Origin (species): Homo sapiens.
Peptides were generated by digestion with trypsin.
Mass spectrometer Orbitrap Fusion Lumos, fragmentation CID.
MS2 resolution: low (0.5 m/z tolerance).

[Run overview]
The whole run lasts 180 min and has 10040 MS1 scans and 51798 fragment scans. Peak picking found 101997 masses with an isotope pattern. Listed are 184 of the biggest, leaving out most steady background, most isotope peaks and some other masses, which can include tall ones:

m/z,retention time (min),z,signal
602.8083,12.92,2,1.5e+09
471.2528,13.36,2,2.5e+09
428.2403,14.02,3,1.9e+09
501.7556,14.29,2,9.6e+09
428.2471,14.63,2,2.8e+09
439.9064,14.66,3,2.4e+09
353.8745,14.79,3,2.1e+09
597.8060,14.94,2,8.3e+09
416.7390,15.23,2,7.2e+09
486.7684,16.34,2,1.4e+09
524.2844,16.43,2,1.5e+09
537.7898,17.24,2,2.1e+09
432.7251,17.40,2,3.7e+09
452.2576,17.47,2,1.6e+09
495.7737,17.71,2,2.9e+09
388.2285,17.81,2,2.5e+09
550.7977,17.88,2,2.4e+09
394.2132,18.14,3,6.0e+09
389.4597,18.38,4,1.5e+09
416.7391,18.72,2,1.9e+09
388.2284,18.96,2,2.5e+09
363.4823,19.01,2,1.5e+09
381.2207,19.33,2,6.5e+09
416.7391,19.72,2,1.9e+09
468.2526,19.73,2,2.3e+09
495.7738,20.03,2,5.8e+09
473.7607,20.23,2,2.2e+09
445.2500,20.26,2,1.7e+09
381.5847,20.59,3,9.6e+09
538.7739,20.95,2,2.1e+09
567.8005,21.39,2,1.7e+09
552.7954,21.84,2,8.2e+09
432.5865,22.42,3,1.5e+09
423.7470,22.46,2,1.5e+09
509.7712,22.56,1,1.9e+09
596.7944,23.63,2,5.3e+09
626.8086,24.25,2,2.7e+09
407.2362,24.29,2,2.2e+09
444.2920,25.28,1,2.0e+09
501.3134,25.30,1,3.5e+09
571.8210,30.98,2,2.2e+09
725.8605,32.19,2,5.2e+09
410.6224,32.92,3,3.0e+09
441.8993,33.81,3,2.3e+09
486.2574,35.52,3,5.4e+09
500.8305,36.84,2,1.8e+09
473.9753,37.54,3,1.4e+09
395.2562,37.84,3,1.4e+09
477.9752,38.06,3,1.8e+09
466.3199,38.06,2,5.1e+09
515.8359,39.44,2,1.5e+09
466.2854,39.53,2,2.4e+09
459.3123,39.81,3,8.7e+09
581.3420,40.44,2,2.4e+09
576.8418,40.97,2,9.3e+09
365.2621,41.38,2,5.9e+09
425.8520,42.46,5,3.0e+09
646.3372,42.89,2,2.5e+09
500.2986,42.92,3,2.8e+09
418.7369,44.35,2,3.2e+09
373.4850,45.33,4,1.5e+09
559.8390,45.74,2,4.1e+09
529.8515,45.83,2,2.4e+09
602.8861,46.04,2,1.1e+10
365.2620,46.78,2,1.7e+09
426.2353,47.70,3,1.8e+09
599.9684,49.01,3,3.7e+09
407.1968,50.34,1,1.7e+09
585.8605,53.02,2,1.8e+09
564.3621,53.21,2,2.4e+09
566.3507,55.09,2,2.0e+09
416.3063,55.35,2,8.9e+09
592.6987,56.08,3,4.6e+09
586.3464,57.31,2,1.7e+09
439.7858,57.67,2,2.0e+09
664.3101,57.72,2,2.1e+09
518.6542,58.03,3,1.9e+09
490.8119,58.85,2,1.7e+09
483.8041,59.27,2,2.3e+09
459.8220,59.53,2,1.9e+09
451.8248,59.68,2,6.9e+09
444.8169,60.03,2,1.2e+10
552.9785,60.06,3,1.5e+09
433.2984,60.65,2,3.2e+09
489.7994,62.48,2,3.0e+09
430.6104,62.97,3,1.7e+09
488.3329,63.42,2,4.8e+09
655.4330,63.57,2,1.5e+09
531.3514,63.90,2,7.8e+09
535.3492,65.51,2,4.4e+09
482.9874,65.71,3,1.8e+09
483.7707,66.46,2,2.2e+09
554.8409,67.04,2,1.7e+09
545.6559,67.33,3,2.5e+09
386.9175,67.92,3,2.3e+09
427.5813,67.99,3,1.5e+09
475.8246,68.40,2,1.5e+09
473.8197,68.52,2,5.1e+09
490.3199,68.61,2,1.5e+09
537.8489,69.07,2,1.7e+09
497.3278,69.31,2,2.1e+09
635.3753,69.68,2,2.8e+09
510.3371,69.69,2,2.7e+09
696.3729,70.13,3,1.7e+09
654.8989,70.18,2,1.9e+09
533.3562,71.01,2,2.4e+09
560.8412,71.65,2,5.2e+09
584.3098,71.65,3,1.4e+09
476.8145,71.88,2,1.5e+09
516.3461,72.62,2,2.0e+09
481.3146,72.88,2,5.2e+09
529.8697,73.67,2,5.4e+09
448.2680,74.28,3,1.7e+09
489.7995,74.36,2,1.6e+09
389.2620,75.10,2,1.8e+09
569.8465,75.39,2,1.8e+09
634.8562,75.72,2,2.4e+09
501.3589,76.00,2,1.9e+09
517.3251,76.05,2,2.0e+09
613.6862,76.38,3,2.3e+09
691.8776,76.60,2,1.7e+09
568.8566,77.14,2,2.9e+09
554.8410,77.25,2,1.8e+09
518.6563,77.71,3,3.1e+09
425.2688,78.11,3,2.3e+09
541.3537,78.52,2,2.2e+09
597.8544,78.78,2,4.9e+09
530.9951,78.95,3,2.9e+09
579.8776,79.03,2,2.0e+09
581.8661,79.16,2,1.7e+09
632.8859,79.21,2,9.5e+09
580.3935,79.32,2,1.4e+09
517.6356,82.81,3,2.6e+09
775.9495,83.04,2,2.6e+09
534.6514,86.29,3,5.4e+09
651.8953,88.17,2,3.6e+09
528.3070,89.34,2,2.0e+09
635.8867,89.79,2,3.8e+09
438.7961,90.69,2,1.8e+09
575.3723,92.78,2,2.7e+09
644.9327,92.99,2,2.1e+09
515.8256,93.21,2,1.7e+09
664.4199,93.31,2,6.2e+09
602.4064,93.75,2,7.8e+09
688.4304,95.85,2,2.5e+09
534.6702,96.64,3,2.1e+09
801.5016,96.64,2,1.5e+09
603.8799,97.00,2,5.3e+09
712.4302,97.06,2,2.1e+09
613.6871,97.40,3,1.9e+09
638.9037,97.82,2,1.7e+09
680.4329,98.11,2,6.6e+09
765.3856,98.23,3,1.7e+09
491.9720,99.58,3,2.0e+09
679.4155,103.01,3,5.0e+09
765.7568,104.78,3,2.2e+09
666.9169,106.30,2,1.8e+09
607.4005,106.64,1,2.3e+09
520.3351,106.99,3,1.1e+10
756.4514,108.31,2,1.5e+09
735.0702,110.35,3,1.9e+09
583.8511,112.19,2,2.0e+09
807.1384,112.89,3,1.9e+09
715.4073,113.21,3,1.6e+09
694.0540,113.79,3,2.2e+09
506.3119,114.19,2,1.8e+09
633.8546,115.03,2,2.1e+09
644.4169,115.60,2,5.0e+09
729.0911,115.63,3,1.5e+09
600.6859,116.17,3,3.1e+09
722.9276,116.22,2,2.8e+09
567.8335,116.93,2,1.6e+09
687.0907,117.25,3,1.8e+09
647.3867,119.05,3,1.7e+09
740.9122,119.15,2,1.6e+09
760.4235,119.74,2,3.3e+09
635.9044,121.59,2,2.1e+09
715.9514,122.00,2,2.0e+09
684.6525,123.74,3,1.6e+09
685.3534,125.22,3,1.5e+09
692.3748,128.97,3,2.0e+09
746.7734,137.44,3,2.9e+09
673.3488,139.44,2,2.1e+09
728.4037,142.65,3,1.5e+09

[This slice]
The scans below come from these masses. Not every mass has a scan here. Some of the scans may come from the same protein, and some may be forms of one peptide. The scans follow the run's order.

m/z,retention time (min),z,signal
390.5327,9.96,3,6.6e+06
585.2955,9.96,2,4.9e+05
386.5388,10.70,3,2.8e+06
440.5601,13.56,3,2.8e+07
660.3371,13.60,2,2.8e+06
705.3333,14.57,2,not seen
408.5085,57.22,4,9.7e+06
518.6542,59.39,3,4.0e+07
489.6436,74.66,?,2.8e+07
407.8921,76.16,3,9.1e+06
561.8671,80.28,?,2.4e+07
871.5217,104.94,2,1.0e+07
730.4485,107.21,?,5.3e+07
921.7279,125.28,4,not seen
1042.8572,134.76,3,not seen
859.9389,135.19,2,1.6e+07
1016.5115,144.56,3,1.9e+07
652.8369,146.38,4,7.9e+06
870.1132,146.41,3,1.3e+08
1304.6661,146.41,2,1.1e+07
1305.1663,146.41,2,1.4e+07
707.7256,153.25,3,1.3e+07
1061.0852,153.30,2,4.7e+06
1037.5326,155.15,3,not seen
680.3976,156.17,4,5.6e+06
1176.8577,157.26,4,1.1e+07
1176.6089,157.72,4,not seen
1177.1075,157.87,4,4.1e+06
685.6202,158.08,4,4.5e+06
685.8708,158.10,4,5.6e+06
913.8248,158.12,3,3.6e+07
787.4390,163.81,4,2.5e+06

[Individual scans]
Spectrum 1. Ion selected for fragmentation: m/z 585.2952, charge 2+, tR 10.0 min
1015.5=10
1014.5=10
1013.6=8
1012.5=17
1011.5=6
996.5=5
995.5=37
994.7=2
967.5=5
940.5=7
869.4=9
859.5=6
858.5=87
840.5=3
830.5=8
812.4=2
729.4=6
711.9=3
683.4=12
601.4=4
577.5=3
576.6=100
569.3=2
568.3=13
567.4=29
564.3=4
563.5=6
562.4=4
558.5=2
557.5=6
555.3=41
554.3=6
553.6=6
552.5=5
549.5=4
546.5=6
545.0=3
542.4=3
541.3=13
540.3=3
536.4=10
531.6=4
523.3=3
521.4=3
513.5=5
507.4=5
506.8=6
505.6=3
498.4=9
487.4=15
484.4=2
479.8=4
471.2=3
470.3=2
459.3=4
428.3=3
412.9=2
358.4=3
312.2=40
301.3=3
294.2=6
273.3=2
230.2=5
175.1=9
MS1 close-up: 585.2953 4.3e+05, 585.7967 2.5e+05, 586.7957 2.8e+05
ID: [TMT6plex]-AGENQEHR
Conf.: confident, 99%
Also possible: none close
Protein: Protein LSM14 homolog A (LSM14A, Q8ND56)
Identified fragments: y1 at 175.1, y2 at 312.2, y5 at 683.4, y6 at 812.4, y7 at 869.4, b1 at 301.3, b2 at 358.4, b3 at 487.4, b4 at 601.4, b5 at 729.4, b6 at 858.5, b7 at 995.5, b7++ at 498.4, y2-H2O at 294.2, b6-H2O at 840.5, a1 at 273.3, a3 at 459.3, a6 at 830.5, a7 at 967.5, precursor-H2O++ at 576.6, b6 isotope at 859.5, b7 isotope at 996.5

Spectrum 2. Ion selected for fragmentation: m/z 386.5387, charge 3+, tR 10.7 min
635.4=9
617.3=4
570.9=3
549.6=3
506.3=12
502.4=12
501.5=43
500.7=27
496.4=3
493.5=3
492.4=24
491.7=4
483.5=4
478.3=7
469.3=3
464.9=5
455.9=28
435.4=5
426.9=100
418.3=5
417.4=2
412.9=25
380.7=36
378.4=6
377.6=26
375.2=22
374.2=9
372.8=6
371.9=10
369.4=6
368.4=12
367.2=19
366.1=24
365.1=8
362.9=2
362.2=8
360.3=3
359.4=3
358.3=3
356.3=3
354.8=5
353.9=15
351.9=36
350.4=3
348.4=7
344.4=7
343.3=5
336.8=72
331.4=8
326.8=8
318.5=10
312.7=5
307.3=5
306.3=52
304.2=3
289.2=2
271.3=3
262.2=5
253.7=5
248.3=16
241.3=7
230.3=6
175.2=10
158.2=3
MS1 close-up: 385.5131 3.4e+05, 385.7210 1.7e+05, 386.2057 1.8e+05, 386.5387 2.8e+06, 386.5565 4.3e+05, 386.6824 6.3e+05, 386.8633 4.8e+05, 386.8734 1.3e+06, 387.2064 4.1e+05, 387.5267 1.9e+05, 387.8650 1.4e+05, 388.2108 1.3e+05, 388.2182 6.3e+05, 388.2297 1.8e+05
ID: [TMT6plex]-HREAEMR
Conf.: confident, 98%
Also possible: none close
Protein: Programmed cell death protein 5 (PDCD5, O14737)
Identified fragments: y1 at 175.2, y2 at 306.3, y4 at 506.3, y5 at 635.4, y5++ at 318.5, b3++ at 326.8, b5++ at 426.9, b6++ at 492.4, y1-NH3 at 158.2, precursor-H2O+++ at 380.7

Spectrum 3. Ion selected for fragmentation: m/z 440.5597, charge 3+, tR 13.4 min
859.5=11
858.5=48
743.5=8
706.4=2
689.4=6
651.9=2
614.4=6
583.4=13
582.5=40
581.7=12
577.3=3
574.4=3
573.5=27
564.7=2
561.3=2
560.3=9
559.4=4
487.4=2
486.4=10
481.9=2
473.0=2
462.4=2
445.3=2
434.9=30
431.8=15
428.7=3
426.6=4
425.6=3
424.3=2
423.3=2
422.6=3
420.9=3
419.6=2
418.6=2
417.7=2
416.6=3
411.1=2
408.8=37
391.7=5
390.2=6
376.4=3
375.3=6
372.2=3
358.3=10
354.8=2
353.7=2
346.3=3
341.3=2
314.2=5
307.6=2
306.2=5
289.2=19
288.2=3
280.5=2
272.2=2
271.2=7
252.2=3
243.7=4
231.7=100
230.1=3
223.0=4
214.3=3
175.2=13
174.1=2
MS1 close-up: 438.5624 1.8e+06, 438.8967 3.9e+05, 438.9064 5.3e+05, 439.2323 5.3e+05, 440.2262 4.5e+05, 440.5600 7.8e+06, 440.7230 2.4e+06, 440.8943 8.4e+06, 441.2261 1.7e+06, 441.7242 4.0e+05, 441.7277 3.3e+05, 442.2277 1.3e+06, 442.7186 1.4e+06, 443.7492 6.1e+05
ID: [TMT6plex]-QQQEDMRR
Conf.: confident, 99%
Also possible: none close
Protein: Protein PALS1 (PALS1, Q8N3R9)
Identified fragments: y1 at 175.2, y3 at 462.4, y3++ at 231.7, y4 at 577.3, y4++ at 289.2, y5 at 706.4, y7++ at 481.9, b1 at 358.3, b2 at 486.4, b3 at 614.4, b4 at 743.5, b4++ at 372.2, b5 at 858.5, b7++ at 573.5, y2-NH3 at 314.2, y3-NH3 at 445.3, y4-NH3 at 560.3, y5-NH3 at 689.4, y6-H2O++ at 408.8, precursor-H2O+++ at 434.9, b2 isotope at 487.4, y4-NH3 isotope at 561.3, b5 isotope at 859.5

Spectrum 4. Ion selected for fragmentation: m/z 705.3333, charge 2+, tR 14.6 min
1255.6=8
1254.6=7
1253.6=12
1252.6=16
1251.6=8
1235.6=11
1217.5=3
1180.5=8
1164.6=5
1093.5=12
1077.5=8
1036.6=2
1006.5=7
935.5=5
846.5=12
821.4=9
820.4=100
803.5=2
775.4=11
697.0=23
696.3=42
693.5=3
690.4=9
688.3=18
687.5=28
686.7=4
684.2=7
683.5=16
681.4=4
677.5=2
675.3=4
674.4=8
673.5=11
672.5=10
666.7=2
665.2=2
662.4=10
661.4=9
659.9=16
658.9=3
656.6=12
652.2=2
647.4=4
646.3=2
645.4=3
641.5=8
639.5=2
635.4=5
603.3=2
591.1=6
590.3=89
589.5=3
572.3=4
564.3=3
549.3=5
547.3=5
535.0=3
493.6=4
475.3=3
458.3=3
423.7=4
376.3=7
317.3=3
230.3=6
ID: [TMT6plex]-SGTDGQAC[Carbamidomethyl]ASAR
Conf.: confident, 99%
Also possible: none close
Protein: Protein kintoun (DNAAF2, Q9NVR5)
Identified fragments: y5 at 564.3, y6 at 635.4, y8 at 820.4, y9 at 935.5, y10 at 1036.6, y11 at 1093.5, b1 at 317.3, b3 at 475.3, b4 at 590.3, b5 at 647.4, b6 at 775.4, b7 at 846.5, b8 at 1006.5, b9 at 1077.5, b10 at 1164.6, b11 at 1235.6, y8-NH3 at 803.5, b3-NH3 at 458.3, b4-H2O at 572.3, precursor-H2O++ at 696.3, y8 isotope at 821.4

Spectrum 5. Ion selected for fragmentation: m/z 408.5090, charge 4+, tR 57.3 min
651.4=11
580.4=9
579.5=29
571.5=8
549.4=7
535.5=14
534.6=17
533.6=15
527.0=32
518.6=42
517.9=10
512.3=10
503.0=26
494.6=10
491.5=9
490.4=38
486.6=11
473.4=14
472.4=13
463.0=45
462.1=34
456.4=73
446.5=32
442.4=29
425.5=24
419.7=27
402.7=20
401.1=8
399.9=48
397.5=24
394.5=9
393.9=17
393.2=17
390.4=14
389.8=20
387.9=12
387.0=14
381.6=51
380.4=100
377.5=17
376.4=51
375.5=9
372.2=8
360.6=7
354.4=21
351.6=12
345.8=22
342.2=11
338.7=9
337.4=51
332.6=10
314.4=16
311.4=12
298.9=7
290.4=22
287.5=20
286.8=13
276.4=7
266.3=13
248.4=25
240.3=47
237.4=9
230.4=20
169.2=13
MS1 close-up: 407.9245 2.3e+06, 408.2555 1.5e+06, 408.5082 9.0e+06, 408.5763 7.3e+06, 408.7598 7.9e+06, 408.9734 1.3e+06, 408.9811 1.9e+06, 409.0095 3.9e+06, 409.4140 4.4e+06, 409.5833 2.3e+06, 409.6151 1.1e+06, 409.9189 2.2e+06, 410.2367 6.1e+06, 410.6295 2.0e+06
ID: [TMT6plex]-VLHQALLHNK[TMT6plex]
Conf.: confident, 99%
Also possible: none close
Protein: ATP-binding cassette sub-family C member 3 (ABCC3, O15438)
Identified fragments: y1 at 376.4, y2 at 490.4, y6++ at 463.0, y7++ at 527.0, b2 at 442.4, b3 at 579.5, b3++ at 290.4, b6++ at 446.5, b7++ at 503.0, b8++ at 571.5, y1 isotope at 377.5, y2 isotope at 491.5, b3 isotope at 580.4

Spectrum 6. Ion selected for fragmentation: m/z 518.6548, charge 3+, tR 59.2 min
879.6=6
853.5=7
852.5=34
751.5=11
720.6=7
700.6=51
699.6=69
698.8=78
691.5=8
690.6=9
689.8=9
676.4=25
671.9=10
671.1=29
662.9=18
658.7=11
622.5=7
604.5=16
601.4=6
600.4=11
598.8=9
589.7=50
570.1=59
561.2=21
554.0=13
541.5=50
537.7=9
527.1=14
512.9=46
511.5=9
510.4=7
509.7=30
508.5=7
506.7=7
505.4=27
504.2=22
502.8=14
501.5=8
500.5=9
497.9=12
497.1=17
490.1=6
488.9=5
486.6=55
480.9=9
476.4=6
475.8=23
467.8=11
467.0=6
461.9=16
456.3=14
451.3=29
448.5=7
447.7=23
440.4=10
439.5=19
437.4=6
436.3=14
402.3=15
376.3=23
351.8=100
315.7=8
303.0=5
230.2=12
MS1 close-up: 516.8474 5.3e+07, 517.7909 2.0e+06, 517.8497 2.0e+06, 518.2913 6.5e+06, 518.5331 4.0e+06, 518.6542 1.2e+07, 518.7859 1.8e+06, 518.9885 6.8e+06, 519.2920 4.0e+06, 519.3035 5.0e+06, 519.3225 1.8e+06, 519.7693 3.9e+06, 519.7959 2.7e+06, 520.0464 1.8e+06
ID: [TMT6plex]-K[TMT6plex]DTFVEK[TMT6plex]
Conf.: confident, 99%
Also possible: none close
Protein: Intermembrane lipid transfer protein VPS13C (VPS13C, Q709C8)
Identified fragments: y2 at 505.4, y3 at 604.5, y3++ at 303.0, y4 at 751.5, y5 at 852.5, b2++ at 351.8, b3++ at 402.3, b6++ at 589.7, b4-H2O++ at 467.0, y1 or y4++ at 376.3, precursor-H2O+++ at 512.9, y5 isotope at 853.5

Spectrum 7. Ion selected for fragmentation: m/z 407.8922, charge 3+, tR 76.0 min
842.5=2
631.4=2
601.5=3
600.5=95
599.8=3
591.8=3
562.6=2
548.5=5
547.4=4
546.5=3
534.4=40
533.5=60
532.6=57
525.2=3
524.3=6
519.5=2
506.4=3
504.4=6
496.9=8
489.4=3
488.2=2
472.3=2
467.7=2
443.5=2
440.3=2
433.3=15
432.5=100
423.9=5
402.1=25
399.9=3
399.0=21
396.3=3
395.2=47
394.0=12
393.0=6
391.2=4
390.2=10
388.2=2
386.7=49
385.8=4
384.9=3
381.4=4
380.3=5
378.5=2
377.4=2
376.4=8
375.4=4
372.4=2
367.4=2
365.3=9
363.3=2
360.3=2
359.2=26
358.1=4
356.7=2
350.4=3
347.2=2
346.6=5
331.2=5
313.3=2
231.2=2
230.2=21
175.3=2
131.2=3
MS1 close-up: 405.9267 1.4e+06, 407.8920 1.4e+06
ID: unknown

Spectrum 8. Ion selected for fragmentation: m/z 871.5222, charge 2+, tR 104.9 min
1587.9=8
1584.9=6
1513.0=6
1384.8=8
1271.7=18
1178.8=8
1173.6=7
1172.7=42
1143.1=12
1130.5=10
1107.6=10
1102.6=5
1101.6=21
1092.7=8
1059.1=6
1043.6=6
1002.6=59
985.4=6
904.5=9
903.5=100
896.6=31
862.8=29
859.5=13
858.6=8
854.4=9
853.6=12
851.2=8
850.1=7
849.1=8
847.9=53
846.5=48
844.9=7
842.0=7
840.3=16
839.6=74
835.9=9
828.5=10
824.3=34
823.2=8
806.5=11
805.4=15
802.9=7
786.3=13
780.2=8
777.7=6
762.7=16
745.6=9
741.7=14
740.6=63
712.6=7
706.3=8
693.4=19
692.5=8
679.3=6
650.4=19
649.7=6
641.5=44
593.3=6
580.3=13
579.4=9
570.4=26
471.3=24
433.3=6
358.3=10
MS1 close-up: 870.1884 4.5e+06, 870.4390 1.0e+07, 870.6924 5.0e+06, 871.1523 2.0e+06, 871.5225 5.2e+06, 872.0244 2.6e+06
ID: [TMT6plex]-GALVAVVGPVGC[Carbamidomethyl]GK[TMT6plex]
Conf.: confident, 99%
Also possible: none close
Protein: ATP-binding cassette sub-family C member 3 (ABCC3, O15438)
Identified fragments: y2 at 433.3, y3 at 593.3, y4 at 650.4, y6 at 846.5, y7 at 903.5, y8 at 1002.6, y9 at 1101.6, y10 at 1172.7, y11 at 1271.7, y12 at 1384.8, b2 at 358.3, b3 at 471.3, b4 at 570.4, b5 at 641.5, b6 at 740.6, b7 at 839.6, b8 at 896.6, b10 at 1092.7, y6-H2O at 828.5, a6 at 712.6, precursor-H2O++ at 862.8, b6 isotope at 741.7, y7 isotope at 904.5, y9 isotope at 1102.6, y10 isotope at 1173.6

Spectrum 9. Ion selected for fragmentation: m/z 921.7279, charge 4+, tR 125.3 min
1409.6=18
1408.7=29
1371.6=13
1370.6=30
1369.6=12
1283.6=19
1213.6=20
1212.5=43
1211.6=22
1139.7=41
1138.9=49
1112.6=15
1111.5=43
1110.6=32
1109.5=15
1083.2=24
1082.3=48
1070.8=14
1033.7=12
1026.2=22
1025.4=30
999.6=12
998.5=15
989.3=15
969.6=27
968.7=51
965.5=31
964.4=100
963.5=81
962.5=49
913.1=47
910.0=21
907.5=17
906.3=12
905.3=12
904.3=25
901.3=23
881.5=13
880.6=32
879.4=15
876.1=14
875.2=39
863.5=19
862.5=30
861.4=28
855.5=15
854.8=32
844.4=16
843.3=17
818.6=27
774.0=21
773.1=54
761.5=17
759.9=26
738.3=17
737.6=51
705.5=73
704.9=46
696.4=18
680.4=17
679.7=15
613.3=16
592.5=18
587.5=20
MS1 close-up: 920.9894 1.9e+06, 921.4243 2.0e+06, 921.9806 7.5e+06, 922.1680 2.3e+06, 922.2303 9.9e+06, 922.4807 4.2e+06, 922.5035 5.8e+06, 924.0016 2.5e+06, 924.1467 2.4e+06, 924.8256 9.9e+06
ID: [TMT6plex]-K[TMT6plex]PPMMSIDDAYEVLNLPQGQGPHDESK[TMT6plex]
Conf.: confident, 99%
Also possible: none close
Protein: DnaJ homolog subfamily C member 13 (DNAJC13, O75165)
Identified fragments: y7 at 998.5, y11 at 1408.7, y11++ at 704.9, y12++ at 761.5, y13++ at 818.6, y14++ at 875.2, y16++ at 989.3, y17++ at 1070.8, b1 at 587.5, b9++ at 737.6, b10++ at 773.1, b11++ at 854.8, b14++ at 1025.4, b15++ at 1082.3, b16++ at 1138.9, y8-NH3 at 1109.5, y3 or y9++ at 592.5, b13++ or y24+++ at 968.7, y7 isotope at 999.6, y11 isotope at 1409.6

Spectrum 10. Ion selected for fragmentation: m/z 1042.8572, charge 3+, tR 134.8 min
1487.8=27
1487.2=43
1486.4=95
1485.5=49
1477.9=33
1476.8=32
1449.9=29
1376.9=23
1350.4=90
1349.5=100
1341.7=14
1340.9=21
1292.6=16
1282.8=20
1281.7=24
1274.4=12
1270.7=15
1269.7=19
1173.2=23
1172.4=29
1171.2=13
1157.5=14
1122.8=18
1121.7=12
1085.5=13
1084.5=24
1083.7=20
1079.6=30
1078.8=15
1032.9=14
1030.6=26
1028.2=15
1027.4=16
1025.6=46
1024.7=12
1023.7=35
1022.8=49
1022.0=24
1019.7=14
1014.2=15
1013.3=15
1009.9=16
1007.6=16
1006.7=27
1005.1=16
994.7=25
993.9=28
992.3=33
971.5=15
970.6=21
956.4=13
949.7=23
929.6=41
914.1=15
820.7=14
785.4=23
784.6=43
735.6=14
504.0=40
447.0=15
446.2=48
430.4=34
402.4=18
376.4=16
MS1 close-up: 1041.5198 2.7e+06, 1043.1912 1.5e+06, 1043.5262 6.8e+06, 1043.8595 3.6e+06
ID: [TMT6plex]-SLPQEWLWC[Carbamidomethyl]ETWC[Carbamidomethyl]DDASK[TMT6plex]K[TMT6plex]
Conf.: confident, 99%
Also possible: none close
Protein: UDP-glucose:glycoprotein glucosyltransferase 1 (UGGT1, Q9NYU2)
Identified fragments: y1 at 376.4, y3 at 820.7, y5 at 1006.7, y5++ at 504.0, y6 at 1121.7, y7 at 1281.7, y11++ at 929.6, y12++ at 1022.8, y14++ at 1172.4, y17++ at 1349.5, b2 at 430.4, b5 at 784.6, b6 at 970.6, b7 at 1083.7, b8 at 1269.7, y8-H2O at 1449.9, b13-H2O++ at 994.7, a2 at 402.4, b5 isotope at 785.4, b6 isotope at 971.5, y5 isotope at 1007.6, b8 isotope at 1270.7, y7 isotope at 1282.8

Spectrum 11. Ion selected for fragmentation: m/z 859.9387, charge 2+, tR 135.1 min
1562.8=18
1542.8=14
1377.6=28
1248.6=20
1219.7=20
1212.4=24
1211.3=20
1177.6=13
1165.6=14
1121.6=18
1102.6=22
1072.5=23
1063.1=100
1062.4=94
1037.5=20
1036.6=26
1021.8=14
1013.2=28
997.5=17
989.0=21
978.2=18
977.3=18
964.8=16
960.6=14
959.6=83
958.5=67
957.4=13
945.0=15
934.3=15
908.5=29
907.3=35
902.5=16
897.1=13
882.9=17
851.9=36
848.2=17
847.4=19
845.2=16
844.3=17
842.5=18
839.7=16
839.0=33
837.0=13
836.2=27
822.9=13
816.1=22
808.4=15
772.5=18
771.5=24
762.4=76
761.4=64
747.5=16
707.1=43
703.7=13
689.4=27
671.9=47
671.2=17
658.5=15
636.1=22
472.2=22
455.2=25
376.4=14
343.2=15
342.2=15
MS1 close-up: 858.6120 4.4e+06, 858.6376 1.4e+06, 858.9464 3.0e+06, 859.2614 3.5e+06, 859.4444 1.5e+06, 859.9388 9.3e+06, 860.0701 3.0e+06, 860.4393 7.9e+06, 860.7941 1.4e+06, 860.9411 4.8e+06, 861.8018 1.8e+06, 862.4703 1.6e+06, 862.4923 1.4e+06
ID: [TMT6plex]-IEANWDLFYYR
Conf.: fairly confident, 85%
Also possible: none close
Protein: DnaJ homolog subfamily C member 13 (DNAJC13, O75165)
Identified fragments: y5 at 761.4, y7 at 1062.4, b1 at 343.2, b2 at 472.2, b6 at 958.5, precursor-NH3++ at 851.9

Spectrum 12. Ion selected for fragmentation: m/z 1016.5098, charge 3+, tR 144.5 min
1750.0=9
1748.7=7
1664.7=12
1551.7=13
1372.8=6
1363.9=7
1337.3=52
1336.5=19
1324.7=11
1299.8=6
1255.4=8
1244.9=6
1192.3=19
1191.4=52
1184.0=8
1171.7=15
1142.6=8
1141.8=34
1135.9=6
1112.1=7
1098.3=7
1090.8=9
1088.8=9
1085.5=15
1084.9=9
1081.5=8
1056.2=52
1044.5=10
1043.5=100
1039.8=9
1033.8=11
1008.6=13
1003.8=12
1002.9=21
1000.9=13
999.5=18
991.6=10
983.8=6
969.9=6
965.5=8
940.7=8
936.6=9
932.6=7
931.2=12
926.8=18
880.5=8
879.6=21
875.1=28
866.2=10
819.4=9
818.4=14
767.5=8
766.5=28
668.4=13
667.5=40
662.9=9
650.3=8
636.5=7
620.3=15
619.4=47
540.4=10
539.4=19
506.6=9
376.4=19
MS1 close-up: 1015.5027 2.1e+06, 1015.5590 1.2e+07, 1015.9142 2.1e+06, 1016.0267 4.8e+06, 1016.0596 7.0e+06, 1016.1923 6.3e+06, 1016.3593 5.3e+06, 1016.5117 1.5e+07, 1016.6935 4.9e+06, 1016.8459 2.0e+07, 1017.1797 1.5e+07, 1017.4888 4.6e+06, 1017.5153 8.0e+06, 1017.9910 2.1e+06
ID: [TMT6plex]-EFIPYMANEYNFQYELVQYK[TMT6plex]
Conf.: confident, 99%
Also possible: none close
Protein: UDP-glucose:glycoprotein glucosyltransferase 1 (UGGT1, Q9NYU2)
Identified fragments: y1 at 376.4, y2 at 539.4, y3 at 667.5, y4 at 766.5, y6 at 1008.6, y7 at 1171.7, y8 at 1299.8, b3 at 619.4, b7 at 1081.5, b9 at 1324.7, b9++ at 662.9, b12 at 1748.7, b12++ at 875.1, b16++ at 1141.8, b17++ at 1191.4, b18++ at 1255.4, y6-NH3 at 991.6, b12-H2O++ at 866.2, y3-NH3 or y8++ at 650.3, y5 or b5 at 879.6, b15++ or y15++ at 1084.9, b3 isotope at 620.3, y3 isotope at 668.4, y4 isotope at 767.5

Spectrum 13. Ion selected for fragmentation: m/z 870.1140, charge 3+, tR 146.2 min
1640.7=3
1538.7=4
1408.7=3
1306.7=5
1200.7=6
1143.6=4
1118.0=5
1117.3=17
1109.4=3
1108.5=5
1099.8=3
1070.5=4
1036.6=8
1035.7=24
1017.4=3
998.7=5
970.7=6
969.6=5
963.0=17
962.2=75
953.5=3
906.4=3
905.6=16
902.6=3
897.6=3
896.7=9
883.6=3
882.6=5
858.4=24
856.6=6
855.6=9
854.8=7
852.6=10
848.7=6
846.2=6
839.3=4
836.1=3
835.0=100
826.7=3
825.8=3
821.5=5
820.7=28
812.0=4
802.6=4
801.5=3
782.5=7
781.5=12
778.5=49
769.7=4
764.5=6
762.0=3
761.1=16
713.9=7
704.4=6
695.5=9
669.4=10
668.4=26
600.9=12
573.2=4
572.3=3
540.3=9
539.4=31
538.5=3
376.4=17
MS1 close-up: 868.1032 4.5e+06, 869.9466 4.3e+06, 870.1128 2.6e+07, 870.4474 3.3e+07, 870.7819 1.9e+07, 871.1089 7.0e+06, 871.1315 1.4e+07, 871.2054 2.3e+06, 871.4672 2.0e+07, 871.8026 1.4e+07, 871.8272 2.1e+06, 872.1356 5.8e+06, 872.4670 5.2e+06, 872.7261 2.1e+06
ID: [TMT6plex]-EMDPVTQLYTMTSTLEYK[TMT6plex]
Conf.: confident, 99%
Also possible: none close
Protein: CD166 antigen (ALCAM, Q13740)
Identified fragments: y1 at 376.4, y2 at 539.4, y3 at 668.4, y4 at 781.5, y5 at 882.6, y6 at 969.6, y7 at 1070.5, b5 at 801.5, b6 at 902.6, b8 at 1143.6, b9 at 1306.7, b10++ at 704.4, b11 at 1538.7, b12++ at 820.7, b16++ at 1035.7, y4-NH3 at 764.5, b10-H2O++ at 695.5, b11-H2O++ at 761.1, b14-H2O++ at 905.6, b15-H2O++ at 962.2, b17++ or y17-NH3++ at 1117.3, y2 isotope at 540.3, y3 isotope at 669.4, y4 isotope at 782.5, y5 isotope at 883.6

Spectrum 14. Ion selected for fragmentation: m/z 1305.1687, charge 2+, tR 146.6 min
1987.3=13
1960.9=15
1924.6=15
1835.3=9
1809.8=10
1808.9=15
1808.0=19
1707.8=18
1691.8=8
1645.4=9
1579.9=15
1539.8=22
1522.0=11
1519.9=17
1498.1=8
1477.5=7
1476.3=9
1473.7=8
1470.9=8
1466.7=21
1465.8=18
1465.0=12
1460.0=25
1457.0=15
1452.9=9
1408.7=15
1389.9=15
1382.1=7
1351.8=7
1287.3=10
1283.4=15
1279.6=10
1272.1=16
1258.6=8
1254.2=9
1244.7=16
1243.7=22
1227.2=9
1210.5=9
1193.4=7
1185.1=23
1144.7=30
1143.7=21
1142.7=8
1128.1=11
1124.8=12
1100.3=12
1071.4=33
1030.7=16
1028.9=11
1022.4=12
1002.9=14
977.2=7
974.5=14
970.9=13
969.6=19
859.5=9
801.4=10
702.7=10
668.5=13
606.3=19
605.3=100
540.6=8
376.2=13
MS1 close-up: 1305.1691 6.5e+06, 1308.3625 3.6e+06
ID: [TMT6plex]-EMDPVTQLYTMTSTLEYK[TMT6plex] via the M+1 peak
Conf.: leaning, 75%
Also possible: none close
Protein: CD166 antigen (ALCAM, Q13740), if the peptide is right
Identified fragments: y1 at 376.2, y3 at 668.5, y6 at 969.6, y10 at 1465.8, y13 at 1808.0, y15++ at 1002.9, b3 at 605.3, b5 at 801.4, b7 at 1030.7, b8 at 1143.7, b3 isotope at 606.3, y13 isotope at 1808.9

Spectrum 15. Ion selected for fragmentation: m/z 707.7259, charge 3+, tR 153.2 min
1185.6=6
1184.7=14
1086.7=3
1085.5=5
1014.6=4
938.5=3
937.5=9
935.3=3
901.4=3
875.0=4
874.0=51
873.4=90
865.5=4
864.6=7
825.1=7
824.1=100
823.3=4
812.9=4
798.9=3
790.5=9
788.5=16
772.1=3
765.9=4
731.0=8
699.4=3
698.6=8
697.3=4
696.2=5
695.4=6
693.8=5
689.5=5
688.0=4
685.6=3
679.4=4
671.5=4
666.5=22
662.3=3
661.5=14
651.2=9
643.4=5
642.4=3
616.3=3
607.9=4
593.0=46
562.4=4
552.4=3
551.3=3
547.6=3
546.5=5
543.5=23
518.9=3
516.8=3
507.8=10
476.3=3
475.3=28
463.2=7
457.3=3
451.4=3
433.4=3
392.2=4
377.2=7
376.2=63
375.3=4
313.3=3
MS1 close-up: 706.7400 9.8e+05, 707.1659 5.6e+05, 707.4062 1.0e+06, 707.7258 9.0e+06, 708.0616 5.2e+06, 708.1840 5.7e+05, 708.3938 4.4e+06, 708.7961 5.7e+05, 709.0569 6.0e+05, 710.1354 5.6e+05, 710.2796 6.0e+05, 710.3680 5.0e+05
ID: [TMT6plex]-TNPDMLLAVFEDAVK[TMT6plex]
Conf.: confident, 99%
Also possible: none close
Protein: Zinc finger C3H1 domain-containing protein (ZFC3H1, O60293)
Identified fragments: y1 at 376.2, y2 at 475.3, y3 at 546.5, y4 at 661.5, y5 at 790.5, y6 at 937.5, y7++ at 518.9, b6 at 901.4, b7 at 1014.6, b7++ at 507.8, b8++ at 543.5, b9 at 1184.7, b9++ at 593.0, b10++ at 666.5, b11++ at 731.0, b13++ at 824.1, b14++ at 873.4, y2-H2O at 457.3, y4-H2O at 643.4, b5 or b12++ at 788.5, y1 isotope at 377.2, y2 isotope at 476.3, y4 isotope at 662.3, y6 isotope at 938.5, b9 isotope at 1185.6

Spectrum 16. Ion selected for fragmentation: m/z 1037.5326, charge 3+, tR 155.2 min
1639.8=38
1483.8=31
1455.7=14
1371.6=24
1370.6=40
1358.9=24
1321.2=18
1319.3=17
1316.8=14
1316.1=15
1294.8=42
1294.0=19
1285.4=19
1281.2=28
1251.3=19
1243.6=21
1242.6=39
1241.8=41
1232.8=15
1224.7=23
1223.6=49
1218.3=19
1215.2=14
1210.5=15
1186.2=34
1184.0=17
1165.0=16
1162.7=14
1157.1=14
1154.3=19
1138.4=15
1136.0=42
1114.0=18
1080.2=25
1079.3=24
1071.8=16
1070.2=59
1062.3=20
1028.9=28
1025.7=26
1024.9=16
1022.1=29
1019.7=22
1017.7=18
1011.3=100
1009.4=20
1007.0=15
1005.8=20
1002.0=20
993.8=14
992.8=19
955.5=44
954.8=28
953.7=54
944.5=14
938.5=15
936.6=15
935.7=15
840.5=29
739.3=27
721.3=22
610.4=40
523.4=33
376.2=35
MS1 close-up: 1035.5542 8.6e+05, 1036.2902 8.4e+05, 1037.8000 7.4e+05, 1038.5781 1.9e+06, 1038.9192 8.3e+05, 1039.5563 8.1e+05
ID: [TMT6plex]-SINDYNTWFLGVDTATEITESFK[TMT6plex] via the M+1 peak
Conf.: confident, 99%
Also possible: none close
Protein: Intermembrane lipid transfer protein VPS13C (VPS13C, Q709C8)
Identified fragments: y1 at 376.2, y2 at 523.4, y3 at 610.4, y4 at 739.3, y5 at 840.5, y6 at 953.7, y15++ at 944.5, b8 at 1223.6, b9 at 1370.6, b10 at 1483.8, b12 at 1639.8, b18++ at 1136.0, b19++ at 1186.2, b21++ at 1294.0, b17-H2O++ at 1070.2, b20-H2O++ at 1241.8, a10 at 1455.7, y6-NH3 or b6 at 936.6, b17++ or y17-NH3++ at 1079.3, y6 isotope at 954.8, b8 isotope at 1224.7, b9 isotope at 1371.6

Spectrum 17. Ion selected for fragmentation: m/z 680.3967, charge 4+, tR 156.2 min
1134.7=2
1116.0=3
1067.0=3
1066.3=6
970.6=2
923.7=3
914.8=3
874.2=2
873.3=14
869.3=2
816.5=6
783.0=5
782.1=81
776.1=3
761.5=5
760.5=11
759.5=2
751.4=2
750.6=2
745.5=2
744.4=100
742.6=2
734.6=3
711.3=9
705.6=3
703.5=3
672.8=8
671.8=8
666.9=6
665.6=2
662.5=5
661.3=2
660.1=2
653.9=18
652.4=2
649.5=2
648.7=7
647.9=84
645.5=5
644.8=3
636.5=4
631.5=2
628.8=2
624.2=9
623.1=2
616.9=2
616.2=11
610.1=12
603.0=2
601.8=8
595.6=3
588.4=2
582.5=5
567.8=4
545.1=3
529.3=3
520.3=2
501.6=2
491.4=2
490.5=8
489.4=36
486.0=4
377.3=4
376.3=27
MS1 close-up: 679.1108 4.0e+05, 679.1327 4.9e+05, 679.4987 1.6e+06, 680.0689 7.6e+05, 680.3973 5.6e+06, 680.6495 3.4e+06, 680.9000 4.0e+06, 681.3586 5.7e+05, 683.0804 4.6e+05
ID: [TMT6plex]-K[TMT6plex]GDLSPAELMMLTIGDVIK[TMT6plex]
Conf.: confident, 99%
Also possible: none close
Protein: Elongator complex protein 3 (ELP3, Q9H9T3)
Identified fragments: y1 at 376.3, y2 at 489.4, y3 at 588.4, y4 at 703.5, y5 at 760.5, y9++ at 610.1, b3 at 759.5, b11++ at 816.5, b13++ at 923.7, b12++ or y6 at 873.3, y1 isotope at 377.3, y2 isotope at 490.5, y5 isotope at 761.5

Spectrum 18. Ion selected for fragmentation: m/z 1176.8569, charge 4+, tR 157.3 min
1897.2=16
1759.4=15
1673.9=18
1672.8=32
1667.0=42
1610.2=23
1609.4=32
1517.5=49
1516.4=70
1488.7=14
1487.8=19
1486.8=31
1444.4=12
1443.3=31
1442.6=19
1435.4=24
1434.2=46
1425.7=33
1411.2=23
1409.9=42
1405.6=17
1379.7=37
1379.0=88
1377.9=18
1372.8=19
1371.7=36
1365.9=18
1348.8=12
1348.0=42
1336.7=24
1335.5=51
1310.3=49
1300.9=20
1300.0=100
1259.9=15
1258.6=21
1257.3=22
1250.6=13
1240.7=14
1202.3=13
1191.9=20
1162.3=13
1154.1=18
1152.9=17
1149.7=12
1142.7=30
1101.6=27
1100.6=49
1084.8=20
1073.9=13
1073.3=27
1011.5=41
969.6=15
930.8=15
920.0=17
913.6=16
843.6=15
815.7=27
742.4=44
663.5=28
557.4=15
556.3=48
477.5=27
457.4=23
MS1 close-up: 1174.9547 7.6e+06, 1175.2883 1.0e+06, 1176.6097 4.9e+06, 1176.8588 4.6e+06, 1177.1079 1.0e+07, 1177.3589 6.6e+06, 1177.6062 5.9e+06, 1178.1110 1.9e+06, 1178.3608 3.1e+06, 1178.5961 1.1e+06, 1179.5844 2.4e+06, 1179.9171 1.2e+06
ID: [TMT6plex]-NLVWTSGISALDGEFQSASEVDFYIDK[TMT6plex]DMIHIADTK[TMT6plex] via the M+1 peak
Conf.: fairly confident, 85%
Also possible: none close
Protein: Eukaryotic translation initiation factor 3 subunit L (EIF3L, Q9Y262)
Identified fragments: y4 at 663.5, y6 at 913.6, y10++ at 815.7, y14++ at 1084.8, y18++ at 1300.0, y19++ at 1335.5, y20++ at 1379.0, y21++ at 1442.6, y22++ at 1516.4, y24++ at 1609.4, y24+++ at 1073.3, y25++ at 1667.0, b3 at 556.3, b4 at 742.4, b8 at 1100.6, b11 at 1371.7, b12 at 1486.8, b14 at 1672.8, b31+++ at 1310.3, b32+++ at 1348.0, b34+++ at 1409.9, b7-H2O at 969.6, b10-H2O at 1240.7, b22-H2O++ at 1259.9, y6++ or b2 at 457.4, y22+++ or y13++ at 1011.5, b21-H2O++ or y28+++ at 1202.3, b10 or y30+++ at 1258.6, b3 isotope at 557.4, b8 isotope at 1101.6, b11 isotope at 1372.8, b12 isotope at 1487.8, b14 isotope at 1673.9

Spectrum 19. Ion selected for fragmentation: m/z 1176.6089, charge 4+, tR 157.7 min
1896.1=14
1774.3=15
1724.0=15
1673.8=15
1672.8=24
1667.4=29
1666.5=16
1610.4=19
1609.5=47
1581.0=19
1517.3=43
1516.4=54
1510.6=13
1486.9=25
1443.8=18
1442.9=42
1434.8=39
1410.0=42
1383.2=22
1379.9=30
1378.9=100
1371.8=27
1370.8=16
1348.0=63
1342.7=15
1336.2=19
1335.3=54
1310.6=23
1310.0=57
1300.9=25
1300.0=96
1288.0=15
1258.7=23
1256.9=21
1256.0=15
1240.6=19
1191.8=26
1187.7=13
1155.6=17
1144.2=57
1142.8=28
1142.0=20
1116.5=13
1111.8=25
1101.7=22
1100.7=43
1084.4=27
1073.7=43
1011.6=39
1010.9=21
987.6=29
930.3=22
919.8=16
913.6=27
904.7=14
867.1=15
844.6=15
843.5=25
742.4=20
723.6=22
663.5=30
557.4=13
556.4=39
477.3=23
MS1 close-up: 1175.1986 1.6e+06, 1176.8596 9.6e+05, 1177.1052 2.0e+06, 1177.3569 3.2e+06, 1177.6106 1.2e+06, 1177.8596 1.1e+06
ID: [TMT6plex]-NLVWTSGISALDGEFQSASEVDFYIDK[TMT6plex]DMIHIADTK[TMT6plex]
Conf.: confident, 99%
Also possible: none close
Protein: Eukaryotic translation initiation factor 3 subunit L (EIF3L, Q9Y262)
Identified fragments: y2 at 477.3, y4 at 663.5, y6 at 913.6, y16++ at 1191.8, y18++ at 1300.0, y18+++ at 867.1, y19++ at 1335.3, y20++ at 1378.9, y20+++ at 919.8, y21++ at 1442.9, y22++ at 1516.4, y23++ at 1581.0, y24++ at 1609.5, y24+++ at 1073.7, y25+++ at 1111.8, y31+++ at 1288.0, b3 at 556.4, b4 at 742.4, b5 at 843.5, b7 at 987.6, b8 at 1100.7, b9 at 1187.7, b10 at 1258.7, b11 at 1371.8, b12 at 1486.9, b14 at 1672.8, b28++ at 1774.3, b30++ at 1896.1, b32+++ at 1348.0, b34+++ at 1410.0, b3 isotope at 557.4, b5 isotope at 844.6, b8 isotope at 1101.7, b14 isotope at 1673.8

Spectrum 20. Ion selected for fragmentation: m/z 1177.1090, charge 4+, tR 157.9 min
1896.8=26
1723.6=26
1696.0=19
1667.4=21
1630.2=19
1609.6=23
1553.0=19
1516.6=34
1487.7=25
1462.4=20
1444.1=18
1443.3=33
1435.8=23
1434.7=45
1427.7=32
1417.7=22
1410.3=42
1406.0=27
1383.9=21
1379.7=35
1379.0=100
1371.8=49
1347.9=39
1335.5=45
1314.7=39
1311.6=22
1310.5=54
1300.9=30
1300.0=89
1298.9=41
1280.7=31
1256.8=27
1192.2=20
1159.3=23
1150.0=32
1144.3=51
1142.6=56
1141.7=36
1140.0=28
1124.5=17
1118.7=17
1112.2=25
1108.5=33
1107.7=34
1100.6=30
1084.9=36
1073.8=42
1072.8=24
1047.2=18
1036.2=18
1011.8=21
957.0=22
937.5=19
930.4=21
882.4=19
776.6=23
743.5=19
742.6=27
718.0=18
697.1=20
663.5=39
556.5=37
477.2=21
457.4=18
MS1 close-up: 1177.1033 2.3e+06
ID: [TMT6plex]-NLVWTSGISALDGEFQSASEVDFYIDK[TMT6plex]DMIHIADTK[TMT6plex] via the M+2 peak
Conf.: fairly confident, 95%
Also possible: none close
Protein: Eukaryotic translation initiation factor 3 subunit L (EIF3L, Q9Y262)
Identified fragments: y2 at 477.2, y4 at 663.5, y5 at 776.6, y10 at 1630.2, y14++ at 1084.9, y18++ at 1300.0, y19++ at 1335.5, y20++ at 1379.0, y22++ at 1516.6, y24++ at 1609.6, y26++ at 1723.6, b2 at 457.4, b3 at 556.5, b4 at 742.6, b8 at 1100.6, b11 at 1371.8, b31+++ at 1310.5, b32+++ at 1347.9

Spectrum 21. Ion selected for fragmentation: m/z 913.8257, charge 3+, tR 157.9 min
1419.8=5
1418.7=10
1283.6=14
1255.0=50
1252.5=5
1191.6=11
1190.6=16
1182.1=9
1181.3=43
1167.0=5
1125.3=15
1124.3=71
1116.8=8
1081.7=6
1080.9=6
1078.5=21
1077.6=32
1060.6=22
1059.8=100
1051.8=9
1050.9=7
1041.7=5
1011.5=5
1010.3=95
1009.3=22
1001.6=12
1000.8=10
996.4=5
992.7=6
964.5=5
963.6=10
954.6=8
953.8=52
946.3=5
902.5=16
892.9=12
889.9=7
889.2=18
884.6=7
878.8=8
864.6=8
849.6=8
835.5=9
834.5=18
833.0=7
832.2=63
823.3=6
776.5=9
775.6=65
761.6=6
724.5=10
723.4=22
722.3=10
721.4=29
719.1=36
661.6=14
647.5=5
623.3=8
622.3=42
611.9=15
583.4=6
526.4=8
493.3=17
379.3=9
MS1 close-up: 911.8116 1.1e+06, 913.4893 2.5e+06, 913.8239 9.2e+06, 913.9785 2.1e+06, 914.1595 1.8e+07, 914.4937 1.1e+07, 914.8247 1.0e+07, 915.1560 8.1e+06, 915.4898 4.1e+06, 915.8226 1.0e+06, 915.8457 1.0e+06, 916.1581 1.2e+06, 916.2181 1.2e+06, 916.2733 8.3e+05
ID: [TMT6plex]-LHAATPPTFGVDLINELVENFGR
Conf.: confident, 99%
Also possible: none close
Protein: Serine/threonine-protein phosphatase 4 regulatory subunit 1 (PPP4R1, Q8TF05)
Identified fragments: y3 at 379.3, y4 at 493.3, y5 at 622.3, y6 at 721.4, y7 at 834.5, y8 at 963.6, y9 at 1077.6, y10 at 1190.6, y12 at 1418.7, y18++ at 1009.3, b5 at 723.4, b9++ at 583.4, b10++ at 611.9, b11++ at 661.6, b12++ at 719.1, b13++ at 775.6, b14++ at 832.2, b15++ at 889.2, b16++ at 953.8, b17++ at 1010.3, b19++ at 1124.3, b20++ at 1181.3, b21++ at 1255.0, b22++ at 1283.6, b18++ or y19++ at 1059.8, y5 isotope at 623.3, y6 isotope at 722.3, b5 isotope at 724.5, y7 isotope at 835.5, y8 isotope at 964.5, y9 isotope at 1078.5, y10 isotope at 1191.6, y12 isotope at 1419.8

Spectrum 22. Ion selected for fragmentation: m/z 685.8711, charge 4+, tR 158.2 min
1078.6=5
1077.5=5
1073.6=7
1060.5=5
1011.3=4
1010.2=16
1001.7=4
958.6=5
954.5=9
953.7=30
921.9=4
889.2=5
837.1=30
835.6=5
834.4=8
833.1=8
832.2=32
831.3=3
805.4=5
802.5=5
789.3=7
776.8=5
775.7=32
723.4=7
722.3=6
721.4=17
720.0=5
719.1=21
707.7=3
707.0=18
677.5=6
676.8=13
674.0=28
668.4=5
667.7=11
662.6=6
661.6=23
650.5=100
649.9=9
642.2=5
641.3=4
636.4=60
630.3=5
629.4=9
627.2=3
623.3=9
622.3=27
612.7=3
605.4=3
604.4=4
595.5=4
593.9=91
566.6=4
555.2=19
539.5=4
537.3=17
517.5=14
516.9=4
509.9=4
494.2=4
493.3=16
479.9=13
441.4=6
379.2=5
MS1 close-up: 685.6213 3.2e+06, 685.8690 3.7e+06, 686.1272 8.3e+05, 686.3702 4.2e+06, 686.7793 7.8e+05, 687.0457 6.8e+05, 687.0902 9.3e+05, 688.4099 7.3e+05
ID: [TMT6plex]-LHAATPPTFGVDLINELVENFGR via the M+1 peak
Conf.: confident, 99%
Also possible: none close
Protein: Serine/threonine-protein phosphatase 4 regulatory subunit 1 (PPP4R1, Q8TF05)
Identified fragments: y3 at 379.2, y4 at 493.3, y5 at 622.3, y6 at 721.4, y7 at 834.4, y9 at 1077.5, b5 at 723.4, b11++ at 661.6, b12++ at 719.1, b13++ at 775.7, b14++ at 832.2, b15++ at 889.2, b16++ at 953.7, b17++ at 1010.2, y9-NH3 at 1060.5, b6-H2O at 802.5, y4 isotope at 494.2, y5 isotope at 623.3, y6 isotope at 722.3, y7 isotope at 835.6

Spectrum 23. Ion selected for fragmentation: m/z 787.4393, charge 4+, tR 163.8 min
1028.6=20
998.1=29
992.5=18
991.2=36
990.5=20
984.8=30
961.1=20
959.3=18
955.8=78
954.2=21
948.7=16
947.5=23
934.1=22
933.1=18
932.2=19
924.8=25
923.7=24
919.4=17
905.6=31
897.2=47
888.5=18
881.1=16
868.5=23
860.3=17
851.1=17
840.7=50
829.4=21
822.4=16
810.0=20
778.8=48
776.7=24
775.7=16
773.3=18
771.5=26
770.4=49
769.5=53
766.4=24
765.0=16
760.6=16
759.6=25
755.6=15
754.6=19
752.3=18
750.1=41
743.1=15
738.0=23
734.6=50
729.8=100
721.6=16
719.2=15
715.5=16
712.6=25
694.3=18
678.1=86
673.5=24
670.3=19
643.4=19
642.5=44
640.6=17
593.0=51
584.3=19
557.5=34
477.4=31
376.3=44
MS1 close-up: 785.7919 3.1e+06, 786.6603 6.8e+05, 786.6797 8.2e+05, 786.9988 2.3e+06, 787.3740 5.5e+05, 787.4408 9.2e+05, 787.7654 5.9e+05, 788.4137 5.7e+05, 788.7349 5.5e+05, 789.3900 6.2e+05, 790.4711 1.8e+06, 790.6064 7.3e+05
ID: [TMT6plex]-AELAEQEIAVALQDVGISLVNNYTK[TMT6plex]
Conf.: confident, 99%
Also possible: none close
Protein: Intermembrane lipid transfer protein VPS13A (VPS13A, Q96RL7)
Identified fragments: y1 at 376.3, y2 at 477.4, y5 at 868.5, y12++ at 776.7, y13++ at 840.7, y14++ at 897.2, b12++ at 734.6, b15++ at 905.6, b16++ at 934.1, b17++ at 990.5

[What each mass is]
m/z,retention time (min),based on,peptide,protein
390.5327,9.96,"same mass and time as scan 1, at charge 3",[TMT6plex]-AGENQEHR,LSM14A
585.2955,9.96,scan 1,[TMT6plex]-AGENQEHR,LSM14A
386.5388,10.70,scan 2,[TMT6plex]-HREAEMR,PDCD5
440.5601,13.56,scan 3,[TMT6plex]-QQQEDMRR,PALS1
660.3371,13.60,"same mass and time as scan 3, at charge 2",[TMT6plex]-QQQEDMRR,PALS1
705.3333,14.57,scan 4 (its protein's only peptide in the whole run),[TMT6plex]-SGTDGQAC[Carbamidomethyl]ASAR,DNAAF2 (rests on one peptide)
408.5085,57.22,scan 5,[TMT6plex]-VLHQALLHNK[TMT6plex],ABCC3
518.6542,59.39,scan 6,[TMT6plex]-K[TMT6plex]DTFVEK[TMT6plex],VPS13C
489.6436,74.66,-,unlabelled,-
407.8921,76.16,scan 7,unlabelled,-
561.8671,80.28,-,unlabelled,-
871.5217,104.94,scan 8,[TMT6plex]-GALVAVVGPVGC[Carbamidomethyl]GK[TMT6plex],ABCC3
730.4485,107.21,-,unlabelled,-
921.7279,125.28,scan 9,[TMT6plex]-K[TMT6plex]PPMMSIDDAYEVLNLPQGQGPHDESK[TMT6plex],DNAJC13
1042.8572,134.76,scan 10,[TMT6plex]-SLPQEWLWC[Carbamidomethyl]ETWC[Carbamidomethyl]DDASK[TMT6plex]K[TMT6plex],UGGT1
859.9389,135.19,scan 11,[TMT6plex]-IEANWDLFYYR,DNAJC13
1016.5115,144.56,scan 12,[TMT6plex]-EFIPYMANEYNFQYELVQYK[TMT6plex],UGGT1
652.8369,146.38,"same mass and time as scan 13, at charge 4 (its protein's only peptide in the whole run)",[TMT6plex]-EMDPVTQLYTMTSTLEYK[TMT6plex],ALCAM (rests on one peptide)
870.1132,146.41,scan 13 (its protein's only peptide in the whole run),[TMT6plex]-EMDPVTQLYTMTSTLEYK[TMT6plex],ALCAM (rests on one peptide)
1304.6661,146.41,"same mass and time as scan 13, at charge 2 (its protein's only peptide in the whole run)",[TMT6plex]-EMDPVTQLYTMTSTLEYK[TMT6plex],ALCAM (rests on one peptide)
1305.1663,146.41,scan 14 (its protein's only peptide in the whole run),[TMT6plex]-EMDPVTQLYTMTSTLEYK[TMT6plex] via the M+1 peak (uncertain),"ALCAM, if the peptide is right (rests on one peptide)"
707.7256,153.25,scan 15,[TMT6plex]-TNPDMLLAVFEDAVK[TMT6plex],ZFC3H1
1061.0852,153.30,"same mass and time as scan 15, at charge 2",[TMT6plex]-TNPDMLLAVFEDAVK[TMT6plex],ZFC3H1
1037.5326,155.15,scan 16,[TMT6plex]-SINDYNTWFLGVDTATEITESFK[TMT6plex] via the M+1 peak,VPS13C
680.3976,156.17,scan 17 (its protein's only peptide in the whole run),[TMT6plex]-K[TMT6plex]GDLSPAELMMLTIGDVIK[TMT6plex],ELP3 (rests on one peptide)
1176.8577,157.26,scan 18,[TMT6plex]-NLVWTSGISALDGEFQSASEVDFYIDK[TMT6plex]DMIHIADTK[TMT6plex] via the M+1 peak,EIF3L
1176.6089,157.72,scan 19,[TMT6plex]-NLVWTSGISALDGEFQSASEVDFYIDK[TMT6plex]DMIHIADTK[TMT6plex],EIF3L
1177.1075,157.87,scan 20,[TMT6plex]-NLVWTSGISALDGEFQSASEVDFYIDK[TMT6plex]DMIHIADTK[TMT6plex] via the M+2 peak,EIF3L
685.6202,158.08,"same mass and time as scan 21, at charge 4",[TMT6plex]-LHAATPPTFGVDLINELVENFGR,PPP4R1
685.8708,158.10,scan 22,[TMT6plex]-LHAATPPTFGVDLINELVENFGR via the M+1 peak,PPP4R1
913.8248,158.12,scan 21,[TMT6plex]-LHAATPPTFGVDLINELVENFGR,PPP4R1
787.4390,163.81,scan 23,[TMT6plex]-AELAEQEIAVALQDVGISLVNNYTK[TMT6plex],VPS13A

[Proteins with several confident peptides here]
- Scans 5 and 8: 2 peptides of ATP-binding cassette sub-family C member 3 (ABCC3, O15438). These scans cover residues 654-667 and 1043-1052 of its 1527 residues.
- Scans 6 and 16: 2 peptides of Intermembrane lipid transfer protein VPS13C (VPS13C, Q709C8). These scans cover residues 179-185 and 2243-2265 of its 3753 residues.
- Scans 9 and 11: 2 peptides of DnaJ homolog subfamily C member 13 (DNAJC13, O75165). These scans cover residues 754-764 and 1293-1319 of its 2243 residues.
- Scans 10 and 12: 2 peptides of UDP-glucose:glycoprotein glucosyltransferase 1 (UGGT1, Q9NYU2). These scans cover residues 1301-1320 and 1467-1485 of its 1555 residues.